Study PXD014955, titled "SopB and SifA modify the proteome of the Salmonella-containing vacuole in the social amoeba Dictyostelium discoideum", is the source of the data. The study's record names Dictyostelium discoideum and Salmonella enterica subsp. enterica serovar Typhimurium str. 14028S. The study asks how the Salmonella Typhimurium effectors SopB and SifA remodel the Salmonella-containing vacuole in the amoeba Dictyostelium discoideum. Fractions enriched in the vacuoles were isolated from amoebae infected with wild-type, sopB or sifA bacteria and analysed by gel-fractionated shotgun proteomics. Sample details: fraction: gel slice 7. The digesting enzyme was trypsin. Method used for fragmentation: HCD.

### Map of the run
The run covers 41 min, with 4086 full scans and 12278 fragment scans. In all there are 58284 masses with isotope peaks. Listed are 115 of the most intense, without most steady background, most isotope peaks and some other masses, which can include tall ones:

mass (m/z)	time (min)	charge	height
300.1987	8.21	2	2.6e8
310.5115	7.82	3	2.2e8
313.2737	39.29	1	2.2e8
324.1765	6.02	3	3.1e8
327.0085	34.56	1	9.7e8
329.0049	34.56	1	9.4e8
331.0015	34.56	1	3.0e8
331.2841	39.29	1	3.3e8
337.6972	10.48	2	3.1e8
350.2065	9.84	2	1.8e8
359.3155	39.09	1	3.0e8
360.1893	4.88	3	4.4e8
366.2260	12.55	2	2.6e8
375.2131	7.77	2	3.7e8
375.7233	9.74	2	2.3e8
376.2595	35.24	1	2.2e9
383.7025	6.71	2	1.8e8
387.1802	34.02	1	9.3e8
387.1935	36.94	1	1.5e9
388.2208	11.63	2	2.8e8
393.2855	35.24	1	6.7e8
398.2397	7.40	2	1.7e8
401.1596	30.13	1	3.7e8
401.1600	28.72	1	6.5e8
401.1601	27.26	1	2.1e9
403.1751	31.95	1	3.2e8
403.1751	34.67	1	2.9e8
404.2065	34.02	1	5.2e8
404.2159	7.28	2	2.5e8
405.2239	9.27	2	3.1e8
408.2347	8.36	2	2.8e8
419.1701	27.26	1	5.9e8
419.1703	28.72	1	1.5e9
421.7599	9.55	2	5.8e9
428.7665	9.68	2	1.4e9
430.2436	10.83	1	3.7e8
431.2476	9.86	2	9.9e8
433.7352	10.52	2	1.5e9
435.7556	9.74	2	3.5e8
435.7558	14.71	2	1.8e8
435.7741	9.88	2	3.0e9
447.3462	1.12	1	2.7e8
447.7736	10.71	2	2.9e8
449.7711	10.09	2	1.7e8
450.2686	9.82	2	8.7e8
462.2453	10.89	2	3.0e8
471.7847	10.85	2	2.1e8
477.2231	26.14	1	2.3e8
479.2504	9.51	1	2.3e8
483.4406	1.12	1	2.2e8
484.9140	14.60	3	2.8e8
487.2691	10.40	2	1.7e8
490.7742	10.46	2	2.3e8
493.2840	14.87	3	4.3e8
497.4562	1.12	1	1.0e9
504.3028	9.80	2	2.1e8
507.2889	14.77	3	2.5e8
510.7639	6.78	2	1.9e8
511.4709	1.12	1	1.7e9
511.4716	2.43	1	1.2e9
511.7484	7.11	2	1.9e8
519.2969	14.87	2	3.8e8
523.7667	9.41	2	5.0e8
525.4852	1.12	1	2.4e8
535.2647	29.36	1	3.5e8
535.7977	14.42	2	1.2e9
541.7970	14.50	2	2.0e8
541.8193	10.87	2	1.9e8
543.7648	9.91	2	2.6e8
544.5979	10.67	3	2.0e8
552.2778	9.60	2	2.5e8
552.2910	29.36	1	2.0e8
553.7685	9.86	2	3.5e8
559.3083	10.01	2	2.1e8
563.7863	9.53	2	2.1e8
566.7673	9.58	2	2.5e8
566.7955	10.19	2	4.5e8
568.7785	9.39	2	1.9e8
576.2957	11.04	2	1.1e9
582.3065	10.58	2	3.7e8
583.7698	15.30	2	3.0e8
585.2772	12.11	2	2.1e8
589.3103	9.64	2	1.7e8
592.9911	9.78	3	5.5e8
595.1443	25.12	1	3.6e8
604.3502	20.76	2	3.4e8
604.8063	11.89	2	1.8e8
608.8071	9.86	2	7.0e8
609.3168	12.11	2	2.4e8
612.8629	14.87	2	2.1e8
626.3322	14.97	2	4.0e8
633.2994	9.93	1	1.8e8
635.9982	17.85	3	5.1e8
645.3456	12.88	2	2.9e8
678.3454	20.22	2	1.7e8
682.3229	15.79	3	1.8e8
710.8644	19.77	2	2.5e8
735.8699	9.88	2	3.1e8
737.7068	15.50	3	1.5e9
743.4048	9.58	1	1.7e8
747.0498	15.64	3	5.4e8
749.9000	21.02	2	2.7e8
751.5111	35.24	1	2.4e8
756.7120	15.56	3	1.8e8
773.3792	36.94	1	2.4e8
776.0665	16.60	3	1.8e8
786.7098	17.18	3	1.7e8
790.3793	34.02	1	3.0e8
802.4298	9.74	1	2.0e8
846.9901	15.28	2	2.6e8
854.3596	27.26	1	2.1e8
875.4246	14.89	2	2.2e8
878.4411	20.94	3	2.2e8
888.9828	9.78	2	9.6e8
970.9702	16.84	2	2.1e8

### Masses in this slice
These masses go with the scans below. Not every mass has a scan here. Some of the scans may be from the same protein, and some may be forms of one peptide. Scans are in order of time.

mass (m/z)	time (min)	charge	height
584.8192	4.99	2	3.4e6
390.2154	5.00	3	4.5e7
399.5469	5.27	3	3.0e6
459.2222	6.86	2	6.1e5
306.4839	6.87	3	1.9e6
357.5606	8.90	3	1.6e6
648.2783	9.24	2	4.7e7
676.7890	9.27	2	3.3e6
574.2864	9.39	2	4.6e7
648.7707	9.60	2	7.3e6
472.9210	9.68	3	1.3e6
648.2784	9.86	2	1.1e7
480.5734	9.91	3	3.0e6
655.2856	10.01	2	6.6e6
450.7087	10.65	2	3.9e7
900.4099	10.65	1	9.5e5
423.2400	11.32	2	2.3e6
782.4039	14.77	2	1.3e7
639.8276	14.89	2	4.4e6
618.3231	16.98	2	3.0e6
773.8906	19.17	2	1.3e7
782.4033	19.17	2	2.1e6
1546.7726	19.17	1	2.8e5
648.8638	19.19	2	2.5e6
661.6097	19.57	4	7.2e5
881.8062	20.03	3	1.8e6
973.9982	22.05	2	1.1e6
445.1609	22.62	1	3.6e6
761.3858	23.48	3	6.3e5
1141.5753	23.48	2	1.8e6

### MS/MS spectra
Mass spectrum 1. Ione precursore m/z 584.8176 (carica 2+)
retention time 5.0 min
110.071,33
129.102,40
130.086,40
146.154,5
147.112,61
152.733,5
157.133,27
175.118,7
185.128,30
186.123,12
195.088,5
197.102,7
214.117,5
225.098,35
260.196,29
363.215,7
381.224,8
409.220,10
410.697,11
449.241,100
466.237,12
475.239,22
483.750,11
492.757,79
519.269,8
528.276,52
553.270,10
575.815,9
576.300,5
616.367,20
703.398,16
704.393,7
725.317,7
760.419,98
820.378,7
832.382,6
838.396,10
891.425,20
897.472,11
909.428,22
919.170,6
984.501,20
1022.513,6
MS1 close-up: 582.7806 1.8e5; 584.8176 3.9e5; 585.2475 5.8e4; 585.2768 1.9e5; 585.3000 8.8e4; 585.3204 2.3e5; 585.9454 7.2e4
Peptide call: IASHGSPSTALK
Certainty: confident
Other possibilities: none
Ion assignments: y1+ = 147.112, y2+ = 260.196, y6+ = 616.367, y7+ = 703.398, y8+ = 760.419, y9+ = 897.472, y9++ = 449.241, y10+ = 984.501, y10++ = 492.757, y11++ = 528.276, b2+ = 185.128, b4+ = 409.220, b5+ = 466.237, b6+ = 553.270, b9+ = 838.396, b10+ = 909.428, b11+ = 1022.513, y1-H2O+ = 129.102, y1-NH3+ = 130.086, y10-H2O++ = 483.750, y11-H2O++ = 519.269, b9-H2O++ = 410.697, b10-H2O+ = 891.425, a2+ = 157.133, a4+ = 381.224, parent-H2O++ = 575.815, parent-NH3++ = 576.300, internal HG = 195.088, internal SH-CO = 197.102, internal SH = 225.098, imm(H) = 110.071

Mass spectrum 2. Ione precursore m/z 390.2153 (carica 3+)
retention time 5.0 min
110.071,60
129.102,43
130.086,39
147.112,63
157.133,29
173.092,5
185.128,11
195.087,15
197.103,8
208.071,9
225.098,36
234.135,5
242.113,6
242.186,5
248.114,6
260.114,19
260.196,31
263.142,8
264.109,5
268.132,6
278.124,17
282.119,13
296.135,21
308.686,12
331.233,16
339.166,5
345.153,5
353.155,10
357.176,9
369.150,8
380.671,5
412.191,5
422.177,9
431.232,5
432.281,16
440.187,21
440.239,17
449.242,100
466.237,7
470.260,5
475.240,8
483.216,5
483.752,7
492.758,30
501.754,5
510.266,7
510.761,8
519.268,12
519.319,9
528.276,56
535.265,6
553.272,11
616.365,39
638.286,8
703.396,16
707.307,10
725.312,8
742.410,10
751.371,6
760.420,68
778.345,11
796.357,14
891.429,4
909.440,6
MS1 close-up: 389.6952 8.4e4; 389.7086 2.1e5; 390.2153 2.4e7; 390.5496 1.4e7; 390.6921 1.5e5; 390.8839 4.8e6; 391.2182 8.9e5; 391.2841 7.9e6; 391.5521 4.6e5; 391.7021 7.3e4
The same neutral mass as scan 1, at another charge and at about the same time. The peaks in common include scan 1's y1+, y2+, y6+, y7+, y8+, y9++, y10++ and y11++.
Peptide call: IASHGSPSTALK
Certainty: confident
Other possibilities: none
Ion assignments: y1+ = 147.112, y2+ = 260.196, y3+ = 331.233, y4+ = 432.281, y6+ = 616.365, y6++ = 308.686, y7+ = 703.396, y8+ = 760.420, y9++ = 449.242, y10++ = 492.758, y11++ = 528.276, b2+ = 185.128, b5+ = 466.237, b6+ = 553.272, b10+ = 909.440, y1-H2O+ = 129.102, y1-NH3+ = 130.086, y2-H2O+ = 242.186, y8-H2O+ = 742.410, y9-H2O++ = 440.239, y10-H2O++ = 483.752, y11-H2O++ = 519.268, b6-H2O+ = 535.265, b6-H2O++ = 268.132, b10-H2O+ = 891.429, a2+ = 157.133, internal TA = 173.092, internal HG = 195.087, internal SH-CO = 197.103, internal SH = 225.098, internal GSP = 242.113, internal SHG-H2O = 264.109, internal ASH-H2O = 278.124, internal SHG = 282.119, internal ASH = 296.135, internal ASHG = 353.155, internal PSTA = 357.176, internal SHGS = 369.150, internal PSTAL = 470.260, imm(H) = 110.071

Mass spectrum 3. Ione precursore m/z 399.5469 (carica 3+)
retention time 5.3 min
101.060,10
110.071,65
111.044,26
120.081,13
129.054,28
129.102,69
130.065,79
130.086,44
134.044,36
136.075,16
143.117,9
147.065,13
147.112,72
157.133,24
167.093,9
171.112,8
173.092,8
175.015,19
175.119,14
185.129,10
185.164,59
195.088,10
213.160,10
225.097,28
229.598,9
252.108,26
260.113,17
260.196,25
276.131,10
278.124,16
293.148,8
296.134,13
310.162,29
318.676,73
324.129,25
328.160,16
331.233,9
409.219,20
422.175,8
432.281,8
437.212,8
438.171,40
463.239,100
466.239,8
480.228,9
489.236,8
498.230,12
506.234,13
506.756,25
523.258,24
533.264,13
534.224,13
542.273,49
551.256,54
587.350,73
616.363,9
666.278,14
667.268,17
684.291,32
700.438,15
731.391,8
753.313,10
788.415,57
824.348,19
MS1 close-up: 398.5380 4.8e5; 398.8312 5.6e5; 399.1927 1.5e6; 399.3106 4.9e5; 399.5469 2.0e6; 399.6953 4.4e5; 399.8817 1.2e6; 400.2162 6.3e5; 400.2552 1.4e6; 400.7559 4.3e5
Against scan 2, the neutral mass is about 27.99 Da heavier. The peaks in common include that scan's b2+, b5+, y1+, y2+, y3+, y4+ and y6+. Moved by the same mass, divided by the ion's charge: scan 2's y7+ to 731.391, y8+ to 788.415, y9++ to 463.239, y10++ to 506.756, y11++ to 542.273.
Peptide call: IASHGS[Formyl]PSTALK
Certainty: fairly confident
Other possibilities: IASHGSPS[Formyl]TALK (doubtful)
Ion assignments, assuming the first: y1+ = 147.112, y2+ = 260.196, y3+ = 331.233, y4+ = 432.281, y6+ = 616.363, y7+ = 731.391, y8+ = 788.415, y9++ = 463.239, y10++ = 506.756, y11++ = 542.273, b2+ = 185.129, b4+ = 409.219, b5+ = 466.239, y1-H2O+ = 129.102, y1-NH3+ = 130.086, y11-H2O++ = 533.264, a2+ = 157.133, internal ASH-H2O = 278.124, internal ASH = 296.134, imm(H) = 110.071

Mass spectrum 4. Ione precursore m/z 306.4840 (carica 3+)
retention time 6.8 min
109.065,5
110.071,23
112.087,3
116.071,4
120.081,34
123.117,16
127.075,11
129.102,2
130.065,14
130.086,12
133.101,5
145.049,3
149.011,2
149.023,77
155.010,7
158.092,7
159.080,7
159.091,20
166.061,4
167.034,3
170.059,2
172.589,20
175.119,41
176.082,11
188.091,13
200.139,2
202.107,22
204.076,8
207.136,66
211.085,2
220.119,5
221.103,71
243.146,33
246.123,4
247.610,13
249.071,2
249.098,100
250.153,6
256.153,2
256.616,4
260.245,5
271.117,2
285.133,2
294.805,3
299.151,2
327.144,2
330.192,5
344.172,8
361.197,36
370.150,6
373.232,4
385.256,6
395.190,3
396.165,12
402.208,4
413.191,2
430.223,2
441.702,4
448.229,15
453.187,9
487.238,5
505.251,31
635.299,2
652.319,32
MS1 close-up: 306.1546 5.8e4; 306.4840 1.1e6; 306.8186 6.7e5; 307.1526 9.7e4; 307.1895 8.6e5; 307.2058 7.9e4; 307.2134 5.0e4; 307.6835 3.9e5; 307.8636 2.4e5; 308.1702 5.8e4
Peptide call: QHFGSWR
Certainty: confident
Other possibilities: none
Ion assignments: y1+ = 175.119, y2+ = 361.197, y3+ = 448.229, y4+ = 505.251, y5+ = 652.319, y6++ = 395.190, b3+ = 413.191, y1-NH3+ = 158.092, y2-NH3+ = 344.172, y2-NH3++ = 172.589, y3-H2O+ = 430.223, y4-H2O+ = 487.238, b2-NH3+ = 249.098, b3-NH3+ = 396.165, b4-NH3+ = 453.187, internal HF = 285.133, imm(H) = 110.071, imm(R-NH3) = 112.087, imm(F) = 120.081, imm(W) = 159.091

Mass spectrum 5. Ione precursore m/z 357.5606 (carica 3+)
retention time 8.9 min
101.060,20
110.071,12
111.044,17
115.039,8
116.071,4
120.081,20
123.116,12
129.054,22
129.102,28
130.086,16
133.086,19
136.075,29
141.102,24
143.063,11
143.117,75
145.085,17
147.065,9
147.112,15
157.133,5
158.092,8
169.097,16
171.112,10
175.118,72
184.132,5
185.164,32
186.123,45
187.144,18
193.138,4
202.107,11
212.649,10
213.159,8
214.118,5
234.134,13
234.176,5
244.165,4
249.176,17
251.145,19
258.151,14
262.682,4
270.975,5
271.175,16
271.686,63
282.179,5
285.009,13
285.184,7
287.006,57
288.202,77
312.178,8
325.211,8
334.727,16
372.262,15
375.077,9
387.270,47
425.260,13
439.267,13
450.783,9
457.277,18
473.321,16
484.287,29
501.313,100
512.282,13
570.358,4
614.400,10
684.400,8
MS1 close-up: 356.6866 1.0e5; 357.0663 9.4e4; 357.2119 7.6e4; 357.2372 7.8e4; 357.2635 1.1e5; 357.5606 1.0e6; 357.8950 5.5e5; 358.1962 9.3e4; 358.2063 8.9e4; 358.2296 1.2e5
Peptide call: GIK[Carbamidomethyl]TINVIR
Certainty: tentative
Other possibilities: [Carbamidomethyl]-GIKTINVIR (doubtful)
Ion assignments, assuming the first: y1+ = 175.118, y2+ = 288.202, y3+ = 387.270, y4+ = 501.313, y5+ = 614.400, y7++ = 450.783, b2+ = 171.112, b4+ = 457.277, b5+ = 570.358, b6+ = 684.400, y1-NH3+ = 158.092, y2-NH3+ = 271.175, y4-NH3+ = 484.287, b4-H2O+ = 439.267, a2+ = 143.117

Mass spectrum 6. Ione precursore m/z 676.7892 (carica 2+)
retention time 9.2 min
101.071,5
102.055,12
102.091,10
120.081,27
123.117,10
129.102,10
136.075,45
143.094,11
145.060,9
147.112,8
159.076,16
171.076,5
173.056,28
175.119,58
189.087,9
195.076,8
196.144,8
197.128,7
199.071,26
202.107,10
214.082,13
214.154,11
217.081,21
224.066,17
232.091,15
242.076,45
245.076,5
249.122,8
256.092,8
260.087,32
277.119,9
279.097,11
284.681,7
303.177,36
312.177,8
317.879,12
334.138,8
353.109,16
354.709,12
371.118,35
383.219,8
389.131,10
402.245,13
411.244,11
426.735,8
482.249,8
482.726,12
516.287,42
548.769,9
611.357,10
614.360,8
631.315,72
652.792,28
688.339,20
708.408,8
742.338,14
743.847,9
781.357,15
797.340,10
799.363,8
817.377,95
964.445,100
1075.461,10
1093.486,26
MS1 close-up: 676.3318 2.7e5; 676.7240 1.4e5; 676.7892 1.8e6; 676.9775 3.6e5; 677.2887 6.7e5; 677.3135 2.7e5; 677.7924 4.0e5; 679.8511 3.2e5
Peptide call: DGSEFE[Carbamidomethyl]DNVQR
Certainty: tentative
Other possibilities: DGSEFED[Carbamidomethyl]NVQR (doubtful)
Ion assignments, assuming the first: y1+ = 175.119, y2+ = 303.177, y3+ = 402.245, y4+ = 516.287, y5+ = 631.315, y6+ = 817.377, y7+ = 964.445, y7++ = 482.726, y8+ = 1093.486, b2+ = 173.056, b3+ = 260.087, b4+ = 389.131, y6-H2O+ = 799.363, b3-H2O+ = 242.076, b4-H2O+ = 371.118, a2+ = 145.060, a3+ = 232.091, internal SE-CO = 189.087, internal SE-H2O = 199.071, internal SE = 217.081, internal EF-CO = 249.122, internal EF = 277.119, internal FE[Carbamidomethyl] = 334.138, imm(Q) = 101.071, imm(E) = 102.055, imm(F) = 120.081

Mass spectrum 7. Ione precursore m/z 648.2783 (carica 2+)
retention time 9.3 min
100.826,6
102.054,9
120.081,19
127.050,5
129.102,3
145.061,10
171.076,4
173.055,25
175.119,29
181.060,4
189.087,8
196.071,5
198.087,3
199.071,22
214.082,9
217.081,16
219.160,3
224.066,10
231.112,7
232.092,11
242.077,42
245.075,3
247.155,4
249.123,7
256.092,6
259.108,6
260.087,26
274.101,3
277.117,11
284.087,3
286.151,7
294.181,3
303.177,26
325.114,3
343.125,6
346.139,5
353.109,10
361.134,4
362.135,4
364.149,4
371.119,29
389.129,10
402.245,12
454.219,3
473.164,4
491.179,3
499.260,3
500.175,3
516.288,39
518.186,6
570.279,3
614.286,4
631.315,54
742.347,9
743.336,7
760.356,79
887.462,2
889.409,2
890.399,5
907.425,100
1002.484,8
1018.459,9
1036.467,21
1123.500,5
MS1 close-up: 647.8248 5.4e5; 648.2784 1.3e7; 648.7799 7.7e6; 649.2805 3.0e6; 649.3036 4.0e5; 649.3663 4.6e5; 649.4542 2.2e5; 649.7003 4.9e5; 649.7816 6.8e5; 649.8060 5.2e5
Peptide call: DGSEFEDNVQR
Certainty: confident
Other possibilities: none
Ion assignments: y1+ = 175.119, y2+ = 303.177, y3+ = 402.245, y4+ = 516.288, y5+ = 631.315, y6+ = 760.356, y7+ = 907.425, y7++ = 454.219, y8+ = 1036.467, y9+ = 1123.500, b2+ = 173.055, b3+ = 260.087, b4+ = 389.129, y2-NH3+ = 286.151, y4-NH3+ = 499.260, y5-NH3+ = 614.286, y6-H2O+ = 742.347, y6-NH3+ = 743.336, y7-H2O+ = 889.409, y7-NH3+ = 890.399, y8-H2O+ = 1018.459, b3-H2O+ = 242.077, b4-H2O+ = 371.119, b5-H2O+ = 518.186, a2+ = 145.061, a3+ = 232.092, a4+ = 361.134, internal SE-CO = 189.087, internal SE-H2O = 199.071, internal SE = 217.081, internal ED = 245.075, internal EF-CO = 249.123, internal GSE-H2O = 256.092, internal EF-H2O = 259.108, internal GSE = 274.101, internal EF = 277.117, internal SEF-H2O = 346.139, internal SEF = 364.149, imm(E) = 102.054, imm(F) = 120.081

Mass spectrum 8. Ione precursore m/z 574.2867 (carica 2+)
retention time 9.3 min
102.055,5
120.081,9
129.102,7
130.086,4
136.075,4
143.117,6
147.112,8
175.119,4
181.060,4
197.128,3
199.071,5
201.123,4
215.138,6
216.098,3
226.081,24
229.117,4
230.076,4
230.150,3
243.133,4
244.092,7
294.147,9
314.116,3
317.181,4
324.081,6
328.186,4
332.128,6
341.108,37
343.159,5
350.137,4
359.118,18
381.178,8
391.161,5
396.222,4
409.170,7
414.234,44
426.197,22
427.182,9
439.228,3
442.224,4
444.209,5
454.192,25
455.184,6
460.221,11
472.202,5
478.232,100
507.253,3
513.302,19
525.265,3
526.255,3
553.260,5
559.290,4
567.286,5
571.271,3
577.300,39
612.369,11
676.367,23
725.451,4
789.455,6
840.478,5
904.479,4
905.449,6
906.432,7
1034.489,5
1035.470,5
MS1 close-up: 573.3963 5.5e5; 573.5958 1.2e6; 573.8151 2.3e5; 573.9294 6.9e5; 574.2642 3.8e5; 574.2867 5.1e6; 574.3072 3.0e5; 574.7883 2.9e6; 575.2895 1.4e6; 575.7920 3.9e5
Peptide call: ENDLVVPSM[Oxidation]K
Certainty: confident
Other possibilities: none
Ion assignments: y1+ = 147.112, y2+ = 294.147, y3+ = 381.178, y4+ = 478.232, y5+ = 577.300, y6+ = 676.367, y7+ = 789.455, y8+ = 904.479, b2+ = 244.092, b3+ = 359.118, b4+ = 472.202, b5+ = 571.271, y1-H2O+ = 129.102, y1-NH3+ = 130.086, y2-CH4SO+ = 230.150, y3-CH4SO+ = 317.181, y4-CH4SO+ = 414.234, y4-H2O+ = 460.221, y5-CH4SO+ = 513.302, y5-H2O+ = 559.290, y6-CH4SO+ = 612.369, y7-CH4SO+ = 725.451, y8-CH4SO+ = 840.478, b2-H2O+ = 226.081, b3-H2O+ = 341.108, b4-H2O+ = 454.192, b5-H2O+ = 553.260, a1+ = 102.055, a2+ = 216.098, a4+ = 444.209, internal VP = 197.128, internal DL-CO = 201.123, internal DL = 229.117, internal ND = 230.076, internal PSM[Oxidation]-H2O = 314.116, internal DLV = 328.186, internal PSM[Oxidation] = 332.128, internal NDL = 343.159

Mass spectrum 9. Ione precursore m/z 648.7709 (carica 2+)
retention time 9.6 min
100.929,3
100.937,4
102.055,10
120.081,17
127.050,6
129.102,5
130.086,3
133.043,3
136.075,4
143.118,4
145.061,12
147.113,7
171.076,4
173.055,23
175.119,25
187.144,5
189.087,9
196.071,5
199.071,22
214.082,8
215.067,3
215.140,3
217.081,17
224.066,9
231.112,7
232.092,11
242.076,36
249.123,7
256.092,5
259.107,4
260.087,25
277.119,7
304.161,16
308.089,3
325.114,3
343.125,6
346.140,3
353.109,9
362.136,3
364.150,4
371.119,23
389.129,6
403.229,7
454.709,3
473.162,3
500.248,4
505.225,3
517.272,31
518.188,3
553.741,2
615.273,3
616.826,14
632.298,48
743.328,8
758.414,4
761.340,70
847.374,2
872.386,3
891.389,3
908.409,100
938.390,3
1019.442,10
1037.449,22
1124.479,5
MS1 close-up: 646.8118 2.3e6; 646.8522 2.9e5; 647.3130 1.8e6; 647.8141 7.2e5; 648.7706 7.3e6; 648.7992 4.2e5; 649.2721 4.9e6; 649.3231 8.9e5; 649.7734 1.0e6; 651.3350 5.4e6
Against scan 7, the neutral mass is about 0.99 Da heavier. Recurring here: that scan's b2+, b3+, b4+ and y1+. Moved by the same mass: that scan's y2+ to 304.161, y3+ to 403.229, y4+ to 517.272, y5+ to 632.298, y6+ to 761.340.
Peptide call: DGSEFEDNVQ[Deamidated]R
Certainty: confident
Other possibilities: none
Ion assignments: y1+ = 175.119, y2+ = 304.161, y3+ = 403.229, y4+ = 517.272, y5+ = 632.298, y6+ = 761.340, y7+ = 908.409, y7++ = 454.709, y8+ = 1037.449, y9+ = 1124.479, b2+ = 173.055, b3+ = 260.087, b4+ = 389.129, y4-NH3+ = 500.248, y5-NH3+ = 615.273, y6-H2O+ = 743.328, y7-NH3+ = 891.389, y8-H2O+ = 1019.442, y9-H2O++ = 553.741, b3-H2O+ = 242.076, b4-H2O+ = 371.119, b5-H2O+ = 518.188, a2+ = 145.061, a3+ = 232.092, internal SE-CO = 189.087, internal SE-H2O = 199.071, internal SE = 217.081, internal EF-CO = 249.123, internal EF-H2O = 259.107, internal EF = 277.119, internal SEF-H2O = 346.140, internal SEF = 364.150, imm(E) = 102.055, imm(F) = 120.081

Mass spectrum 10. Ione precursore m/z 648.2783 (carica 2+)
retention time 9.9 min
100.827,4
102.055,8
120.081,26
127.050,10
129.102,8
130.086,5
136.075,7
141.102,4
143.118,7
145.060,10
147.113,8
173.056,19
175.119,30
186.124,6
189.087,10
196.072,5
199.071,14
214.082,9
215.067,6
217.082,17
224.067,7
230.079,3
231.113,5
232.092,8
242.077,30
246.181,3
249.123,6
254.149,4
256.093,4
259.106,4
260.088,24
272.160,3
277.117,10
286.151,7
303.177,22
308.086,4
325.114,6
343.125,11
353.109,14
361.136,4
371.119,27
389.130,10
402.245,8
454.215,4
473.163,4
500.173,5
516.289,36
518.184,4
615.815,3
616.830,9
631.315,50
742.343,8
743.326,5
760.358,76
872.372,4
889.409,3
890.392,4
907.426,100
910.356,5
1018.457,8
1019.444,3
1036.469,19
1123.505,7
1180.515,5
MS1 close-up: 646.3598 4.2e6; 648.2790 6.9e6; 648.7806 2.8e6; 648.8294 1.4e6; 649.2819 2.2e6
Same precursor as scan 7. Shared peaks include that scan's y3+, y4+, y5+, y6+, y7+, y7++, y8+ and y9+.
Peptide call: DGSEFEDNVQR
Certainty: confident
Other possibilities: none
Ion assignments: y1+ = 175.119, y2+ = 303.177, y3+ = 402.245, y4+ = 516.289, y5+ = 631.315, y6+ = 760.358, y7+ = 907.426, y7++ = 454.215, y8+ = 1036.469, y9+ = 1123.505, y10+ = 1180.515, b2+ = 173.056, b3+ = 260.088, b4+ = 389.130, y2-NH3+ = 286.151, y6-H2O+ = 742.343, y6-NH3+ = 743.326, y7-H2O+ = 889.409, y7-NH3+ = 890.392, y8-H2O+ = 1018.457, y8-NH3+ = 1019.444, b3-H2O+ = 242.077, b4-H2O+ = 371.119, b5-H2O+ = 518.184, a2+ = 145.060, a3+ = 232.092, a4+ = 361.136, internal SE-CO = 189.087, internal SE-H2O = 199.071, internal SE = 217.082, internal EF-CO = 249.123, internal EF-H2O = 259.106, internal EF = 277.117, imm(E) = 102.055, imm(F) = 120.081

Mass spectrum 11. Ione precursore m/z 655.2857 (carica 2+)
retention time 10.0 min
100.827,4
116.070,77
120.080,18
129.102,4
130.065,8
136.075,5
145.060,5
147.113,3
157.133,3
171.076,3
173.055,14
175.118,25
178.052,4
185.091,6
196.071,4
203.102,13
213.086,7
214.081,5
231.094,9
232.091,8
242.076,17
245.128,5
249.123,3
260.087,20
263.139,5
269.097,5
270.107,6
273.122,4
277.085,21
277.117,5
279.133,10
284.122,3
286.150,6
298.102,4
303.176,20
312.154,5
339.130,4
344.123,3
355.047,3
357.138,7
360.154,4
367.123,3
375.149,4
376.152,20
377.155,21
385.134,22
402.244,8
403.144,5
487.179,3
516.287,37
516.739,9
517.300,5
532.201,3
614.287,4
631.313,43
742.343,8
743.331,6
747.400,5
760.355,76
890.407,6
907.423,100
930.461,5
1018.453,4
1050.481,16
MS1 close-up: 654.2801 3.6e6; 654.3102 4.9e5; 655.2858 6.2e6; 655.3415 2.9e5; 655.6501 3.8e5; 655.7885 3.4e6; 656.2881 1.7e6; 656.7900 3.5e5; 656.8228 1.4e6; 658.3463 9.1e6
Against scan 7, this peptide measures about 14.01 Da heavier. Shared peaks include scan 7's b3+, y1+, y2+, y3+, y4+, y5+, y6+ and y7+. Shifted by that mass: scan 7's b4+ to 403.144, y8+ to 1050.481.
Peptide call: DGSE[Methyl]FEDNVQR
Certainty: fairly confident
Other possibilities: none
Ion assignments: y1+ = 175.118, y2+ = 303.176, y3+ = 402.244, y4+ = 516.287, y5+ = 631.313, y6+ = 760.355, y7+ = 907.423, y8+ = 1050.481, b2+ = 173.055, b3+ = 260.087, b4+ = 403.144, y2-NH3+ = 286.150, y5-NH3+ = 614.287, y6-H2O+ = 742.343, y6-NH3+ = 743.331, y8-H2O++ = 516.739, b3-H2O+ = 242.076, b4-H2O+ = 385.134, b5-H2O+ = 532.201, a2+ = 145.060, a3+ = 232.091, a4+ = 375.149, internal SE[Methyl]-CO = 203.102, internal SE[Methyl]-H2O = 213.086, internal SE[Methyl] = 231.094, internal FE-CO = 249.123, internal FE = 277.117, imm(F) = 120.080

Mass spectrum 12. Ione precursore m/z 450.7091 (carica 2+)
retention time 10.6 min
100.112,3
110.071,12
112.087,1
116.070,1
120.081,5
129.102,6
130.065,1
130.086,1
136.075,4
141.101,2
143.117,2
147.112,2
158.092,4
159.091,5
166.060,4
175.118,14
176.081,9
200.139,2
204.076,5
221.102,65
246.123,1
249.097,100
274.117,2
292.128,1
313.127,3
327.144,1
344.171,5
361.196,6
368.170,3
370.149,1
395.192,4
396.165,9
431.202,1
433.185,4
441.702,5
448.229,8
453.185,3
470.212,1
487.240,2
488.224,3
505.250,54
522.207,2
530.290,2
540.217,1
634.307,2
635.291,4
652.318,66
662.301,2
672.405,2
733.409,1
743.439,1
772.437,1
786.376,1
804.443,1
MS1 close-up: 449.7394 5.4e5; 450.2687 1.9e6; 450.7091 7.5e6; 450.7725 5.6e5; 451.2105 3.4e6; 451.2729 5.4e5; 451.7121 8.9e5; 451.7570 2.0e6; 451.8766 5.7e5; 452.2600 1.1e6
Compared with scan 4, the neutral mass is about 17.03 Da lighter. Recurring here: that scan's y1+, y2+, y3+, y4+, y5+ and y6++. Moved by the same mass: scan 4's b3+ to 396.165.
Peptide call: [Gln->pyro-Glu]-QHFGSWR
Certainty: confident
Other possibilities: none
Ion assignments: y1+ = 175.118, y2+ = 361.196, y3+ = 448.229, y4+ = 505.250, y5+ = 652.318, y6++ = 395.192, b2+ = 249.097, b3+ = 396.165, b4+ = 453.185, b5+ = 540.217, y1-NH3+ = 158.092, y2-NH3+ = 344.171, y3-NH3+ = 431.202, y4-H2O+ = 487.240, y4-NH3+ = 488.224, y5-H2O+ = 634.307, y5-NH3+ = 635.291, b5-H2O+ = 522.207, a2+ = 221.102, a3+ = 368.170, parent-H2O++ = 441.702, internal SW-CO = 246.123, internal SW = 274.117, internal FGS = 292.128, imm(H) = 110.071, imm(R-NH3) = 112.087, imm(F) = 120.081, imm(W) = 159.091

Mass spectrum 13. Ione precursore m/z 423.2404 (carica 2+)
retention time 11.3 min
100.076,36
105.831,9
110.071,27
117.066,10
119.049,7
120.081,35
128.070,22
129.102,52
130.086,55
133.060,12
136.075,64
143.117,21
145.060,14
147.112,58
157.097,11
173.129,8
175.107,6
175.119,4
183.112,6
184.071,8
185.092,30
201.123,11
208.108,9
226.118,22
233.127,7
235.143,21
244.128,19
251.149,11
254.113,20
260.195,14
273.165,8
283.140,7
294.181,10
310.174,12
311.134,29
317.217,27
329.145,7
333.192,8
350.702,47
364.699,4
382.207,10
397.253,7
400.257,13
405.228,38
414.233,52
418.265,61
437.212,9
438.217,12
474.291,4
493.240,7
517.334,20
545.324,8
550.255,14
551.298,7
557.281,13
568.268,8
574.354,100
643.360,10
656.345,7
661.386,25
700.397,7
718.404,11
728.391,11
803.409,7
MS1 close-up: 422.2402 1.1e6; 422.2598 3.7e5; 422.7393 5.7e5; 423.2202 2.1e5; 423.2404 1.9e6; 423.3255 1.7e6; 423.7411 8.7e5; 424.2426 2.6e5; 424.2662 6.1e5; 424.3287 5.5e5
Peptide call: [Formyl]-VGSGVTGLK
Certainty: fairly confident
Other possibilities: none
Ion assignments: y1+ = 147.112, y2+ = 260.195, y3+ = 317.217, y4+ = 418.265, y5+ = 517.334, y6+ = 574.354, y7+ = 661.386, y8+ = 718.404, b1+ = 128.070, b2+ = 185.092, b4+ = 329.145, y1-H2O+ = 129.102, y1-NH3+ = 130.086, y4-H2O+ = 400.257, y4-NH3++ = 201.123, y8-H2O+ = 700.397, y8-H2O++ = 350.702, b3-H2O+ = 254.113, b4-H2O+ = 311.134, b7-H2O+ = 568.268, a1+ = 100.076, a2+ = 157.097, a3+ = 244.128, parent-H2O++ = 414.233, internal GS-CO = 117.066, internal GS = 145.060

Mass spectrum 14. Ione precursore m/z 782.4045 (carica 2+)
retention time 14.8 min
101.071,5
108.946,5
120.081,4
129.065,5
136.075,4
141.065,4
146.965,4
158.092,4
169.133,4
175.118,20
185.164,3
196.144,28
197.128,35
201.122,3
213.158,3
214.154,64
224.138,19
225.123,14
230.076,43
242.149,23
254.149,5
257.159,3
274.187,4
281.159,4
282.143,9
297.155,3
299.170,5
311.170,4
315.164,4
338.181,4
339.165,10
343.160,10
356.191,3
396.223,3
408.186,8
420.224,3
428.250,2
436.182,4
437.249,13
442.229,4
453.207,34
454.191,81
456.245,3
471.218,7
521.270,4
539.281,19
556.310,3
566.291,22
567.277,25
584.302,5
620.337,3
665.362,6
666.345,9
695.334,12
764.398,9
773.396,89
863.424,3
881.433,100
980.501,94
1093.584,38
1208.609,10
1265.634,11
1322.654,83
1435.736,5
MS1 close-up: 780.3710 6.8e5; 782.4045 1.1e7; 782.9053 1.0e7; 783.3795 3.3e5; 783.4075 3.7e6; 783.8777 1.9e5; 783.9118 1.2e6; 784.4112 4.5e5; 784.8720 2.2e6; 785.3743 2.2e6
Peptide call: QLGGDIVVSEEYVR
Certainty: confident
Other possibilities: none
Ion assignments: y1+ = 175.118, y2+ = 274.187, y3+ = 437.249, y4+ = 566.291, y5+ = 695.334, y7+ = 881.433, y8+ = 980.501, y9+ = 1093.584, y10+ = 1208.609, y11+ = 1265.634, y12+ = 1322.654, y13+ = 1435.736, b2+ = 242.149, b3+ = 299.170, b4+ = 356.191, b5+ = 471.218, b6+ = 584.302, y1-NH3+ = 158.092, y2-NH3+ = 257.159, y3-NH3+ = 420.224, y7-H2O+ = 863.424, b2-H2O+ = 224.138, b2-NH3+ = 225.123, b3-H2O+ = 281.159, b3-NH3+ = 282.143, b4-H2O+ = 338.181, b4-NH3+ = 339.165, b5-H2O+ = 453.207, b5-NH3+ = 454.191, b6-NH3+ = 567.277, b7-H2O+ = 665.362, b7-NH3+ = 666.345, a1+ = 101.071, a2+ = 214.154, a6+ = 556.310, parent-H2O++ = 773.396, internal IV-CO = 185.164, internal IV = 213.158, internal GGD = 230.076, internal LGGD = 343.160, imm(Y) = 136.075

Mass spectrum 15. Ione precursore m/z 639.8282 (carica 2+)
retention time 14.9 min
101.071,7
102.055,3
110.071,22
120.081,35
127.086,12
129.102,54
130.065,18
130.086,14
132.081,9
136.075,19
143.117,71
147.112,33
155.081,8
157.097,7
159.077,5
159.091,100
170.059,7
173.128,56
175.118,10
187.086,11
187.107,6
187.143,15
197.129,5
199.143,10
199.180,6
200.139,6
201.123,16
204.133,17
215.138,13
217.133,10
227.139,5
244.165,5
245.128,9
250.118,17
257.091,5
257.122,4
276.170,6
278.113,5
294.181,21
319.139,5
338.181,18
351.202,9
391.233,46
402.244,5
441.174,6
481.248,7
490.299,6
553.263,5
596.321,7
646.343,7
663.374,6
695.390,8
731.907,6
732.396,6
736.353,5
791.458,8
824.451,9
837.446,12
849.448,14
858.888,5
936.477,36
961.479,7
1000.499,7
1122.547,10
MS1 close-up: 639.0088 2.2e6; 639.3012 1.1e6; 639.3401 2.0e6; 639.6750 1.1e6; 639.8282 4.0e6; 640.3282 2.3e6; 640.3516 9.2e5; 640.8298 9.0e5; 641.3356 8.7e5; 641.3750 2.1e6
Peptide call: GVWSE[Carbamidomethyl]QQLFK
Certainty: fairly confident
Other possibilities: none
Ion assignments: y1+ = 147.112, y2+ = 294.181, y5+ = 663.374, y6+ = 849.448, y7+ = 936.477, y8+ = 1122.547, b2+ = 157.097, y1-NH3+ = 130.086, y2-H2O+ = 276.170, y5-NH3+ = 646.343, y8-NH3++ = 553.263, a2+ = 129.102, imm(Q) = 101.071, imm(F) = 120.081, imm(W) = 159.091

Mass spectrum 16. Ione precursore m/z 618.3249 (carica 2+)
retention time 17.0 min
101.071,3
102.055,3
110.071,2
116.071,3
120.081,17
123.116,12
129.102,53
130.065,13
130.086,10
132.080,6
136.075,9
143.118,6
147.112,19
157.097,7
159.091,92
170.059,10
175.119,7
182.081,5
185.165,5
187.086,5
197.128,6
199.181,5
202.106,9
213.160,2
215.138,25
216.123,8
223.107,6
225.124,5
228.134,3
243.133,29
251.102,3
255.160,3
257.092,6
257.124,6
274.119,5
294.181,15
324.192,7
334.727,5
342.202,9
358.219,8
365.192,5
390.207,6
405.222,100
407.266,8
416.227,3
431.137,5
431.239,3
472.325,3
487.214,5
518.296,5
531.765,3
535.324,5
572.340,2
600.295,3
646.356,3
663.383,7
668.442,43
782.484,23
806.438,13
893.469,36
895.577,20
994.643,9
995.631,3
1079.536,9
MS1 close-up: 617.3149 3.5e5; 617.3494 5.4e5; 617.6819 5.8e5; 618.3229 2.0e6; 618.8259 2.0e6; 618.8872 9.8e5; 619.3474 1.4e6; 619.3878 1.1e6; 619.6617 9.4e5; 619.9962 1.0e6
Compared with scan 15, the neutral mass is about 43.01 Da lighter. The peaks in common include scan 15's b2+, y1+, y2+ and y5+. Shifted by that mass: scan 15's y6+ to 806.438, y7+ to 893.469, y8+ to 1079.536.
Peptide call: GVWSE[Methyl]QQLFK
Certainty: fairly confident
Other possibilities: none
Ion assignments: y1+ = 147.112, y2+ = 294.181, y3+ = 407.266, y4+ = 535.324, y5+ = 663.383, y6+ = 806.438, y7+ = 893.469, y8+ = 1079.536, b2+ = 157.097, y1-NH3+ = 130.086, y4-NH3+ = 518.296, y5-NH3+ = 646.356, y8-NH3++ = 531.765, a2+ = 129.102, internal SE[Methyl]QQ = 487.214, imm(Q) = 101.071, imm(F) = 120.081, imm(W) = 159.091

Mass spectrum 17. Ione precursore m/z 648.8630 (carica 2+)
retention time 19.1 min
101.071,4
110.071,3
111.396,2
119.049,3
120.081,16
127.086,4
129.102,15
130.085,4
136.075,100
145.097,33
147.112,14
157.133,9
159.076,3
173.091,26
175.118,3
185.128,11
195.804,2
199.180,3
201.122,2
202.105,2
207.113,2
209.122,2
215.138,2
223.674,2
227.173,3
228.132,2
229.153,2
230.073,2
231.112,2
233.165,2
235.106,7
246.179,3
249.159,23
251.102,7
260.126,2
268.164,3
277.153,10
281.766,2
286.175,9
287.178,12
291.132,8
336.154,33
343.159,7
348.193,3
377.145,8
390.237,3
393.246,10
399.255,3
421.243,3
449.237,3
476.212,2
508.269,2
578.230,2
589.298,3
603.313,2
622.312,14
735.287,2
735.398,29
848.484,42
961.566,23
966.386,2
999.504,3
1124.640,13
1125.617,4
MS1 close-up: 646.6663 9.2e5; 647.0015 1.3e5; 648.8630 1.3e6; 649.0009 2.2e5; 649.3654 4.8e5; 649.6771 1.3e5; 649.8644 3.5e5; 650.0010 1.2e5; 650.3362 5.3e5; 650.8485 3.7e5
Peptide call: TAYLLLNDFVK
Certainty: confident
Other possibilities: none
Ion assignments: y1+ = 147.112, y2+ = 246.179, y3+ = 393.246, y4+ = 508.269, y5+ = 622.312, y6+ = 735.398, y7+ = 848.484, y8+ = 961.566, y9+ = 1124.640, b2+ = 173.091, b3+ = 336.154, b4+ = 449.237, y1-H2O+ = 129.102, y1-NH3+ = 130.085, y2-NH3+ = 229.153, a2+ = 145.097, a4+ = 421.243, internal LL-CO = 199.180, internal AY-CO = 207.113, internal LL = 227.173, internal LN = 228.132, internal AY = 235.106, internal YL-CO = 249.159, internal YL = 277.153, internal LND = 343.159, internal AYL = 348.193, internal NDF = 377.145, internal YLL = 390.237, internal NDFV = 476.212, imm(F) = 120.081, imm(Y) = 136.075

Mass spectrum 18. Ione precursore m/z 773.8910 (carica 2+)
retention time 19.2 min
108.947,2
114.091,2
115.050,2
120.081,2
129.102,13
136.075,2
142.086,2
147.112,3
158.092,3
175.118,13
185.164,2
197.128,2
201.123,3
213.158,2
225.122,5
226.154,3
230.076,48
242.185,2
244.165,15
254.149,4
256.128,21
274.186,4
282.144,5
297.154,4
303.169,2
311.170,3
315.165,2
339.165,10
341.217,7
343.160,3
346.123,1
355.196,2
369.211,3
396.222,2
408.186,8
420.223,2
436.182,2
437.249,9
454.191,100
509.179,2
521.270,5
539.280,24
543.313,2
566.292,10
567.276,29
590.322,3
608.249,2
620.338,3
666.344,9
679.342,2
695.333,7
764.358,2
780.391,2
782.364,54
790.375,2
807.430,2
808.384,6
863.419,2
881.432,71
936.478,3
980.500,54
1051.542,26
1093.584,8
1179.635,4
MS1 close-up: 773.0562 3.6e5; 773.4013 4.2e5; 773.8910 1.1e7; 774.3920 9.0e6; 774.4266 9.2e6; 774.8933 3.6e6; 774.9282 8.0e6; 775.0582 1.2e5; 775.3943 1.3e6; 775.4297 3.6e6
Against scan 14, this peptide measures about 17.03 Da lighter. Shared peaks include scan 14's y1+, y2+, y3+, y4+, y5+, y7+, y8+ and y9+. Moved by the same mass: scan 14's b2+ to 225.122, b3+ to 282.144, b4+ to 339.165, b5+ to 454.191, b6+ to 567.276.
Peptide call: [Gln->pyro-Glu]-QLGGDIVVSEEYVR
Certainty: confident
Other possibilities: none
Ion assignments: y1+ = 175.118, y2+ = 274.186, y3+ = 437.249, y4+ = 566.292, y5+ = 695.333, y6+ = 782.364, y7+ = 881.432, y8+ = 980.500, y9+ = 1093.584, b2+ = 225.122, b3+ = 282.144, b4+ = 339.165, b5+ = 454.191, b6+ = 567.276, b7+ = 666.344, y1-NH3+ = 158.092, y3-NH3+ = 420.223, y6-H2O+ = 764.358, y7-H2O+ = 863.419, b5-H2O+ = 436.182, a2+ = 197.128, a3+ = 254.149, a4+ = 311.170, a6+ = 539.280, internal GG = 115.050, internal IV-CO = 185.164, internal IV = 213.158, internal GGD = 230.076, internal LGGD = 343.160, internal SEE = 346.123, imm(Y) = 136.075

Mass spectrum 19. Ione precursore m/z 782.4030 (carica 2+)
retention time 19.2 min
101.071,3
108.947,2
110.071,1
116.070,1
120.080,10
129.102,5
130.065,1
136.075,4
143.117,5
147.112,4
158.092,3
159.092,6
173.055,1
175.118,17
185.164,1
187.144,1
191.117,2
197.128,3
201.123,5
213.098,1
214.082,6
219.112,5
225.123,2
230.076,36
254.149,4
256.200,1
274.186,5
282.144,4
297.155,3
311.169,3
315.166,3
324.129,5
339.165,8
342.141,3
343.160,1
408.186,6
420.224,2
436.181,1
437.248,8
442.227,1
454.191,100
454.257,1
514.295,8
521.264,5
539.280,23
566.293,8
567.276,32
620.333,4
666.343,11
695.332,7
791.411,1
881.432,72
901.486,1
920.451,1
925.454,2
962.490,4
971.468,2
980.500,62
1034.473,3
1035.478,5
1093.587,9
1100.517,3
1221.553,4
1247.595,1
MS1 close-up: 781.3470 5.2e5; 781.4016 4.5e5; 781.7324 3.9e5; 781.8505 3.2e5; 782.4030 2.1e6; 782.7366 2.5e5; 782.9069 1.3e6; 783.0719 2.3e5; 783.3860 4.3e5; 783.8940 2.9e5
Same precursor as scan 14, but 4 min later. The peaks in common include that scan's y1+, y2+, y3+, y4+, y5+, y7+, y8+ and y9+.
Peptide call: QLGGDIVVSEEYVR
Certainty: confident
Other possibilities: none
Ion assignments: y1+ = 175.118, y2+ = 274.186, y3+ = 437.248, y4+ = 566.293, y5+ = 695.332, y7+ = 881.432, y8+ = 980.500, y9+ = 1093.587, y1-NH3+ = 158.092, y3-NH3+ = 420.224, y8-H2O+ = 962.490, b2-NH3+ = 225.123, b3-NH3+ = 282.144, b4-NH3+ = 339.165, b5-NH3+ = 454.191, b6-NH3+ = 567.276, b7-NH3+ = 666.343, a1+ = 101.071, internal GD = 173.055, internal GGD = 230.076, internal LGGD = 343.160, imm(Y) = 136.075

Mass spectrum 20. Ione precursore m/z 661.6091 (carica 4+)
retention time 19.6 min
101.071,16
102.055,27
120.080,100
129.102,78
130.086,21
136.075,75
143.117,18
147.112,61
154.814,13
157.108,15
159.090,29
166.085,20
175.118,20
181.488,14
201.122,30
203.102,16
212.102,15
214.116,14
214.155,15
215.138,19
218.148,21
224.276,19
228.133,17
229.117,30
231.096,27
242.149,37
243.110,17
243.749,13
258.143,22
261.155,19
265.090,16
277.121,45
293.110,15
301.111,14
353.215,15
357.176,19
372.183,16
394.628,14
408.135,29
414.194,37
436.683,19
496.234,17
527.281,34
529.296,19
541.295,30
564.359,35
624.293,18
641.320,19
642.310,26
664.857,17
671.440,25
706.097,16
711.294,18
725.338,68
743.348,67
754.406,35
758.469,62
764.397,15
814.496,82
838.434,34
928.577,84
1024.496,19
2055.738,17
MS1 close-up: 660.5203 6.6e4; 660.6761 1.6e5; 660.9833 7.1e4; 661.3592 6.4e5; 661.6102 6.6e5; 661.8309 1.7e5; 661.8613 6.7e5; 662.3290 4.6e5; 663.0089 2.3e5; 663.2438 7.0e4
Peptide call: LQQGDVIIQNASNSM[Oxidation]VGLSVIQLAK at M+1
Certainty: fairly confident
Other possibilities: none
Ion assignments: y1+ = 147.112, y2+ = 218.148, y6+ = 671.440, y7+ = 758.469, y9+ = 928.577, b2+ = 242.149, b6+ = 641.320, b7+ = 754.406, y1-H2O+ = 129.102, y1-NH3+ = 130.086, y2-NH3+ = 201.122, b6-NH3+ = 624.293, a2+ = 214.155, internal GLS = 258.143, internal QGD = 301.111, imm(Q) = 101.071

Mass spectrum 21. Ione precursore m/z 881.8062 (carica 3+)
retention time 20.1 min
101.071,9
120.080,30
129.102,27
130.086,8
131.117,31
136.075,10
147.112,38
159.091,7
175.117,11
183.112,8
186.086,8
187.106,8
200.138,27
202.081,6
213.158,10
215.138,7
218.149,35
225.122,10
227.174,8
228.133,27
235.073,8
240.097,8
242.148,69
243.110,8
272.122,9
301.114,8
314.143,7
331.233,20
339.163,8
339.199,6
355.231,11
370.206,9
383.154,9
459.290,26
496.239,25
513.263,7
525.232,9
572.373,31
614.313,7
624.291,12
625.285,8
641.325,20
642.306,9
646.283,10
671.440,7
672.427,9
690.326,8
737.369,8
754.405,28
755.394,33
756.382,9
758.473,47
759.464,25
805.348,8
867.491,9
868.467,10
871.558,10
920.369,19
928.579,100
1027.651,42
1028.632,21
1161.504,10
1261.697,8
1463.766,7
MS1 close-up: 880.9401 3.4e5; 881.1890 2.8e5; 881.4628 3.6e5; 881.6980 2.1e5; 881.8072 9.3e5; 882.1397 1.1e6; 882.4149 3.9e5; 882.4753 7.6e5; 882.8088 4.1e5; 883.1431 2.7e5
Peptide call: LQQGDVIIQNASN[Deamidated]SM[Oxidation]VGLSVIQLAK
Certainty: leaning
Other possibilities: LQQGDVIIQN[Deamidated]ASNSM[Oxidation]VGLSVIQLAK (doubtful)
Ion assignments, assuming the first: y1+ = 147.112, y2+ = 218.149, y3+ = 331.233, y4+ = 459.290, y5+ = 572.373, y6+ = 671.440, y7+ = 758.473, y8+ = 871.558, y9+ = 928.579, y10+ = 1027.651, y14+ = 1463.766, b2+ = 242.148, b3+ = 370.206, b6+ = 641.325, b7+ = 754.405, b8+ = 867.491, y1-H2O+ = 129.102, y1-NH3+ = 130.086, y2-H2O+ = 200.138, b2-NH3+ = 225.122, b5-NH3+ = 525.232, b6-NH3+ = 624.291, internal QG = 186.086, internal SV = 187.106, internal VI = 213.158, internal II = 227.174, internal SM[Oxidation] = 235.073, internal GDV = 272.122, internal QGD = 301.114, internal QQG = 314.143, internal IIQ = 355.231, imm(Q) = 101.071

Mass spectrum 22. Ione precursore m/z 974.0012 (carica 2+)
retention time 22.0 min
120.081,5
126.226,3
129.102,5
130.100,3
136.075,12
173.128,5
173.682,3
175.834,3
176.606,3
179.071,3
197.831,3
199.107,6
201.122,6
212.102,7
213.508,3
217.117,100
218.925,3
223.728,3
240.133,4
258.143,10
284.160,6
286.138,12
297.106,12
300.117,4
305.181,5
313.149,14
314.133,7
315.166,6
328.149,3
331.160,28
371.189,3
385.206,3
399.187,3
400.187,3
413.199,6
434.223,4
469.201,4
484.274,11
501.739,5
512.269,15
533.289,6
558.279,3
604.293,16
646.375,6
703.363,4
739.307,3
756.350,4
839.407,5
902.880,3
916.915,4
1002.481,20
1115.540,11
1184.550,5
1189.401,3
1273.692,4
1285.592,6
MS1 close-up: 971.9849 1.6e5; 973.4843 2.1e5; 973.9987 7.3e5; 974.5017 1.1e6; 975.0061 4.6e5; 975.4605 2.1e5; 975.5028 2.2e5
Peptide call: VPSDIPTEYLSTISINPT
Certainty: fairly confident
Other possibilities: none
Ion assignments: y2+ = 217.117, y3+ = 331.160, b3+ = 284.160, b4+ = 399.187, b5+ = 512.269, b8+ = 839.407, b9+ = 1002.481, y2-H2O+ = 199.107, y3-H2O+ = 313.149, y3-NH3+ = 314.133, a4+ = 371.189, a5+ = 484.274, internal LS-CO = 173.128, internal LS = 201.122, internal NP = 212.102, internal PSD = 300.117, internal SIN = 315.166, internal PTE = 328.149, internal PSDI = 413.199, internal PTEYL = 604.293, imm(Y) = 136.075

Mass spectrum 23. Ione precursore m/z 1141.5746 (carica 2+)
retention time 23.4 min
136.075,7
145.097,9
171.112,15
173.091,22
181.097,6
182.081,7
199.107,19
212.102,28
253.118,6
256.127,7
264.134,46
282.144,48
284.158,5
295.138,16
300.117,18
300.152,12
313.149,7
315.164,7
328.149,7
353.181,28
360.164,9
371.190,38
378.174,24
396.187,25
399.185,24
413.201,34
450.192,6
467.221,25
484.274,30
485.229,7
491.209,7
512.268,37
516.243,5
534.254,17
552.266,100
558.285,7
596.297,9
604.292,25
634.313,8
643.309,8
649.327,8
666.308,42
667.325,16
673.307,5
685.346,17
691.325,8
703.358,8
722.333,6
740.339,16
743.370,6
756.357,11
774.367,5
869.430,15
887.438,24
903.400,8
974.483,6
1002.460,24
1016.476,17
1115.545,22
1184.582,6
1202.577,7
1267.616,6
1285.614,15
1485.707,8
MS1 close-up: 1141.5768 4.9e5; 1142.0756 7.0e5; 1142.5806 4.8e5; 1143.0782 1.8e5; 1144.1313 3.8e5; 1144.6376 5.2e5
Compared with scan 22, the neutral mass is about 335.15 Da heavier. Recurring here: scan 22's b3+, b4+, b5+ and b9+. Shifted by that mass: that scan's y2+ to 552.266 (y5+ here), y3+ to 666.308 (y6+ here).
Peptide call: VPSDIPTEYLSTISINPTTAY
Certainty: confident
Other possibilities: none
Ion assignments: y1+ = 182.081, y2+ = 253.118, y5+ = 552.266, y6+ = 666.308, b3+ = 284.158, b4+ = 399.185, b5+ = 512.268, b9+ = 1002.460, b10+ = 1115.545, b11+ = 1202.577, y5-H2O+ = 534.254, b11-H2O+ = 1184.582, b12-H2O+ = 1285.614, a4+ = 371.190, a5+ = 484.274, a9+ = 974.483, internal PTT-H2O = 282.144, internal NPT-H2O = 295.138, internal PSD = 300.117, internal PTT = 300.152, internal NPT = 313.149, internal SIN = 315.164, internal PTE = 328.149, internal PSDI = 413.201, internal PTEY = 491.209, internal PTEYL = 604.292, internal PTEYLS = 691.325, imm(Y) = 136.075

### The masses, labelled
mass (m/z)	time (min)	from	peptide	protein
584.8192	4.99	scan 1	IASHGSPSTALK	mecr
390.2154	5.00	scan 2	IASHGSPSTALK	mecr
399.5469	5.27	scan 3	IASHGS[Formyl]PSTALK (site uncertain)	mecr
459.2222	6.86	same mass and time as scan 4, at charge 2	QHFGSWR	mecr
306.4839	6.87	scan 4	QHFGSWR	mecr
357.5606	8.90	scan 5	GIK[Carbamidomethyl]TINVIR (uncertain)	mecr, if the peptide is right
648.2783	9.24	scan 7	DGSEFEDNVQR	mecr
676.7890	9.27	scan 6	DGSEFE[Carbamidomethyl]DNVQR (uncertain)	mecr, if the peptide is right
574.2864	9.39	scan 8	ENDLVVPSM[Oxidation]K	mecr
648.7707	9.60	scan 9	DGSEFEDNVQ[Deamidated]R	mecr
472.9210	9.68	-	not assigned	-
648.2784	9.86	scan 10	DGSEFEDNVQR	mecr
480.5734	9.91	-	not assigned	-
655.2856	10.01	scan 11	DGSE[Methyl]FEDNVQR	mecr
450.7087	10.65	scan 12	[Gln->pyro-Glu]-QHFGSWR	mecr
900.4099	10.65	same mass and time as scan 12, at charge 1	[Gln->pyro-Glu]-QHFGSWR	mecr
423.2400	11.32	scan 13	[Formyl]-VGSGVTGLK	mecr
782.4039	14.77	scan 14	QLGGDIVVSEEYVR	mecr
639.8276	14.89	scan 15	GVWSE[Carbamidomethyl]QQLFK	mecr
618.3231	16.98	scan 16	GVWSE[Methyl]QQLFK	mecr
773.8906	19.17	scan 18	[Gln->pyro-Glu]-QLGGDIVVSEEYVR	mecr
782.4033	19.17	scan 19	QLGGDIVVSEEYVR	mecr
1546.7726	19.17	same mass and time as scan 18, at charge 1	[Gln->pyro-Glu]-QLGGDIVVSEEYVR	mecr
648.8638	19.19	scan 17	TAYLLLNDFVK	mecr
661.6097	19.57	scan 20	LQQGDVIIQNASNSM[Oxidation]VGLSVIQLAK at M+1	mecr
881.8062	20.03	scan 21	LQQGDVIIQNASN[Deamidated]SM[Oxidation]VGLSVIQLAK (uncertain)	mecr
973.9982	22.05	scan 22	VPSDIPTEYLSTISINPT	mecr
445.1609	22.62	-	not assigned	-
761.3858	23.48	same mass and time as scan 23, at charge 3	VPSDIPTEYLSTISINPTTAY	mecr
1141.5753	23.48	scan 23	VPSDIPTEYLSTISINPTTAY	mecr

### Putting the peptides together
- Scans 1, 2, 3, 4, 7, 8, 9, 10, 11, 12, 13, 14, 15, 16, 17, 18, 19, 20, 21, 22 and 23: 11 peptides of Enoyl-[acyl-carrier-protein] reductase, mitochondrial (mecr, Q54YT4). These scans cover residues 22-33, 90-115, 118-181, 193-203 and 206-219 of its 350 residues. Scans 5 and 6 may belong here too.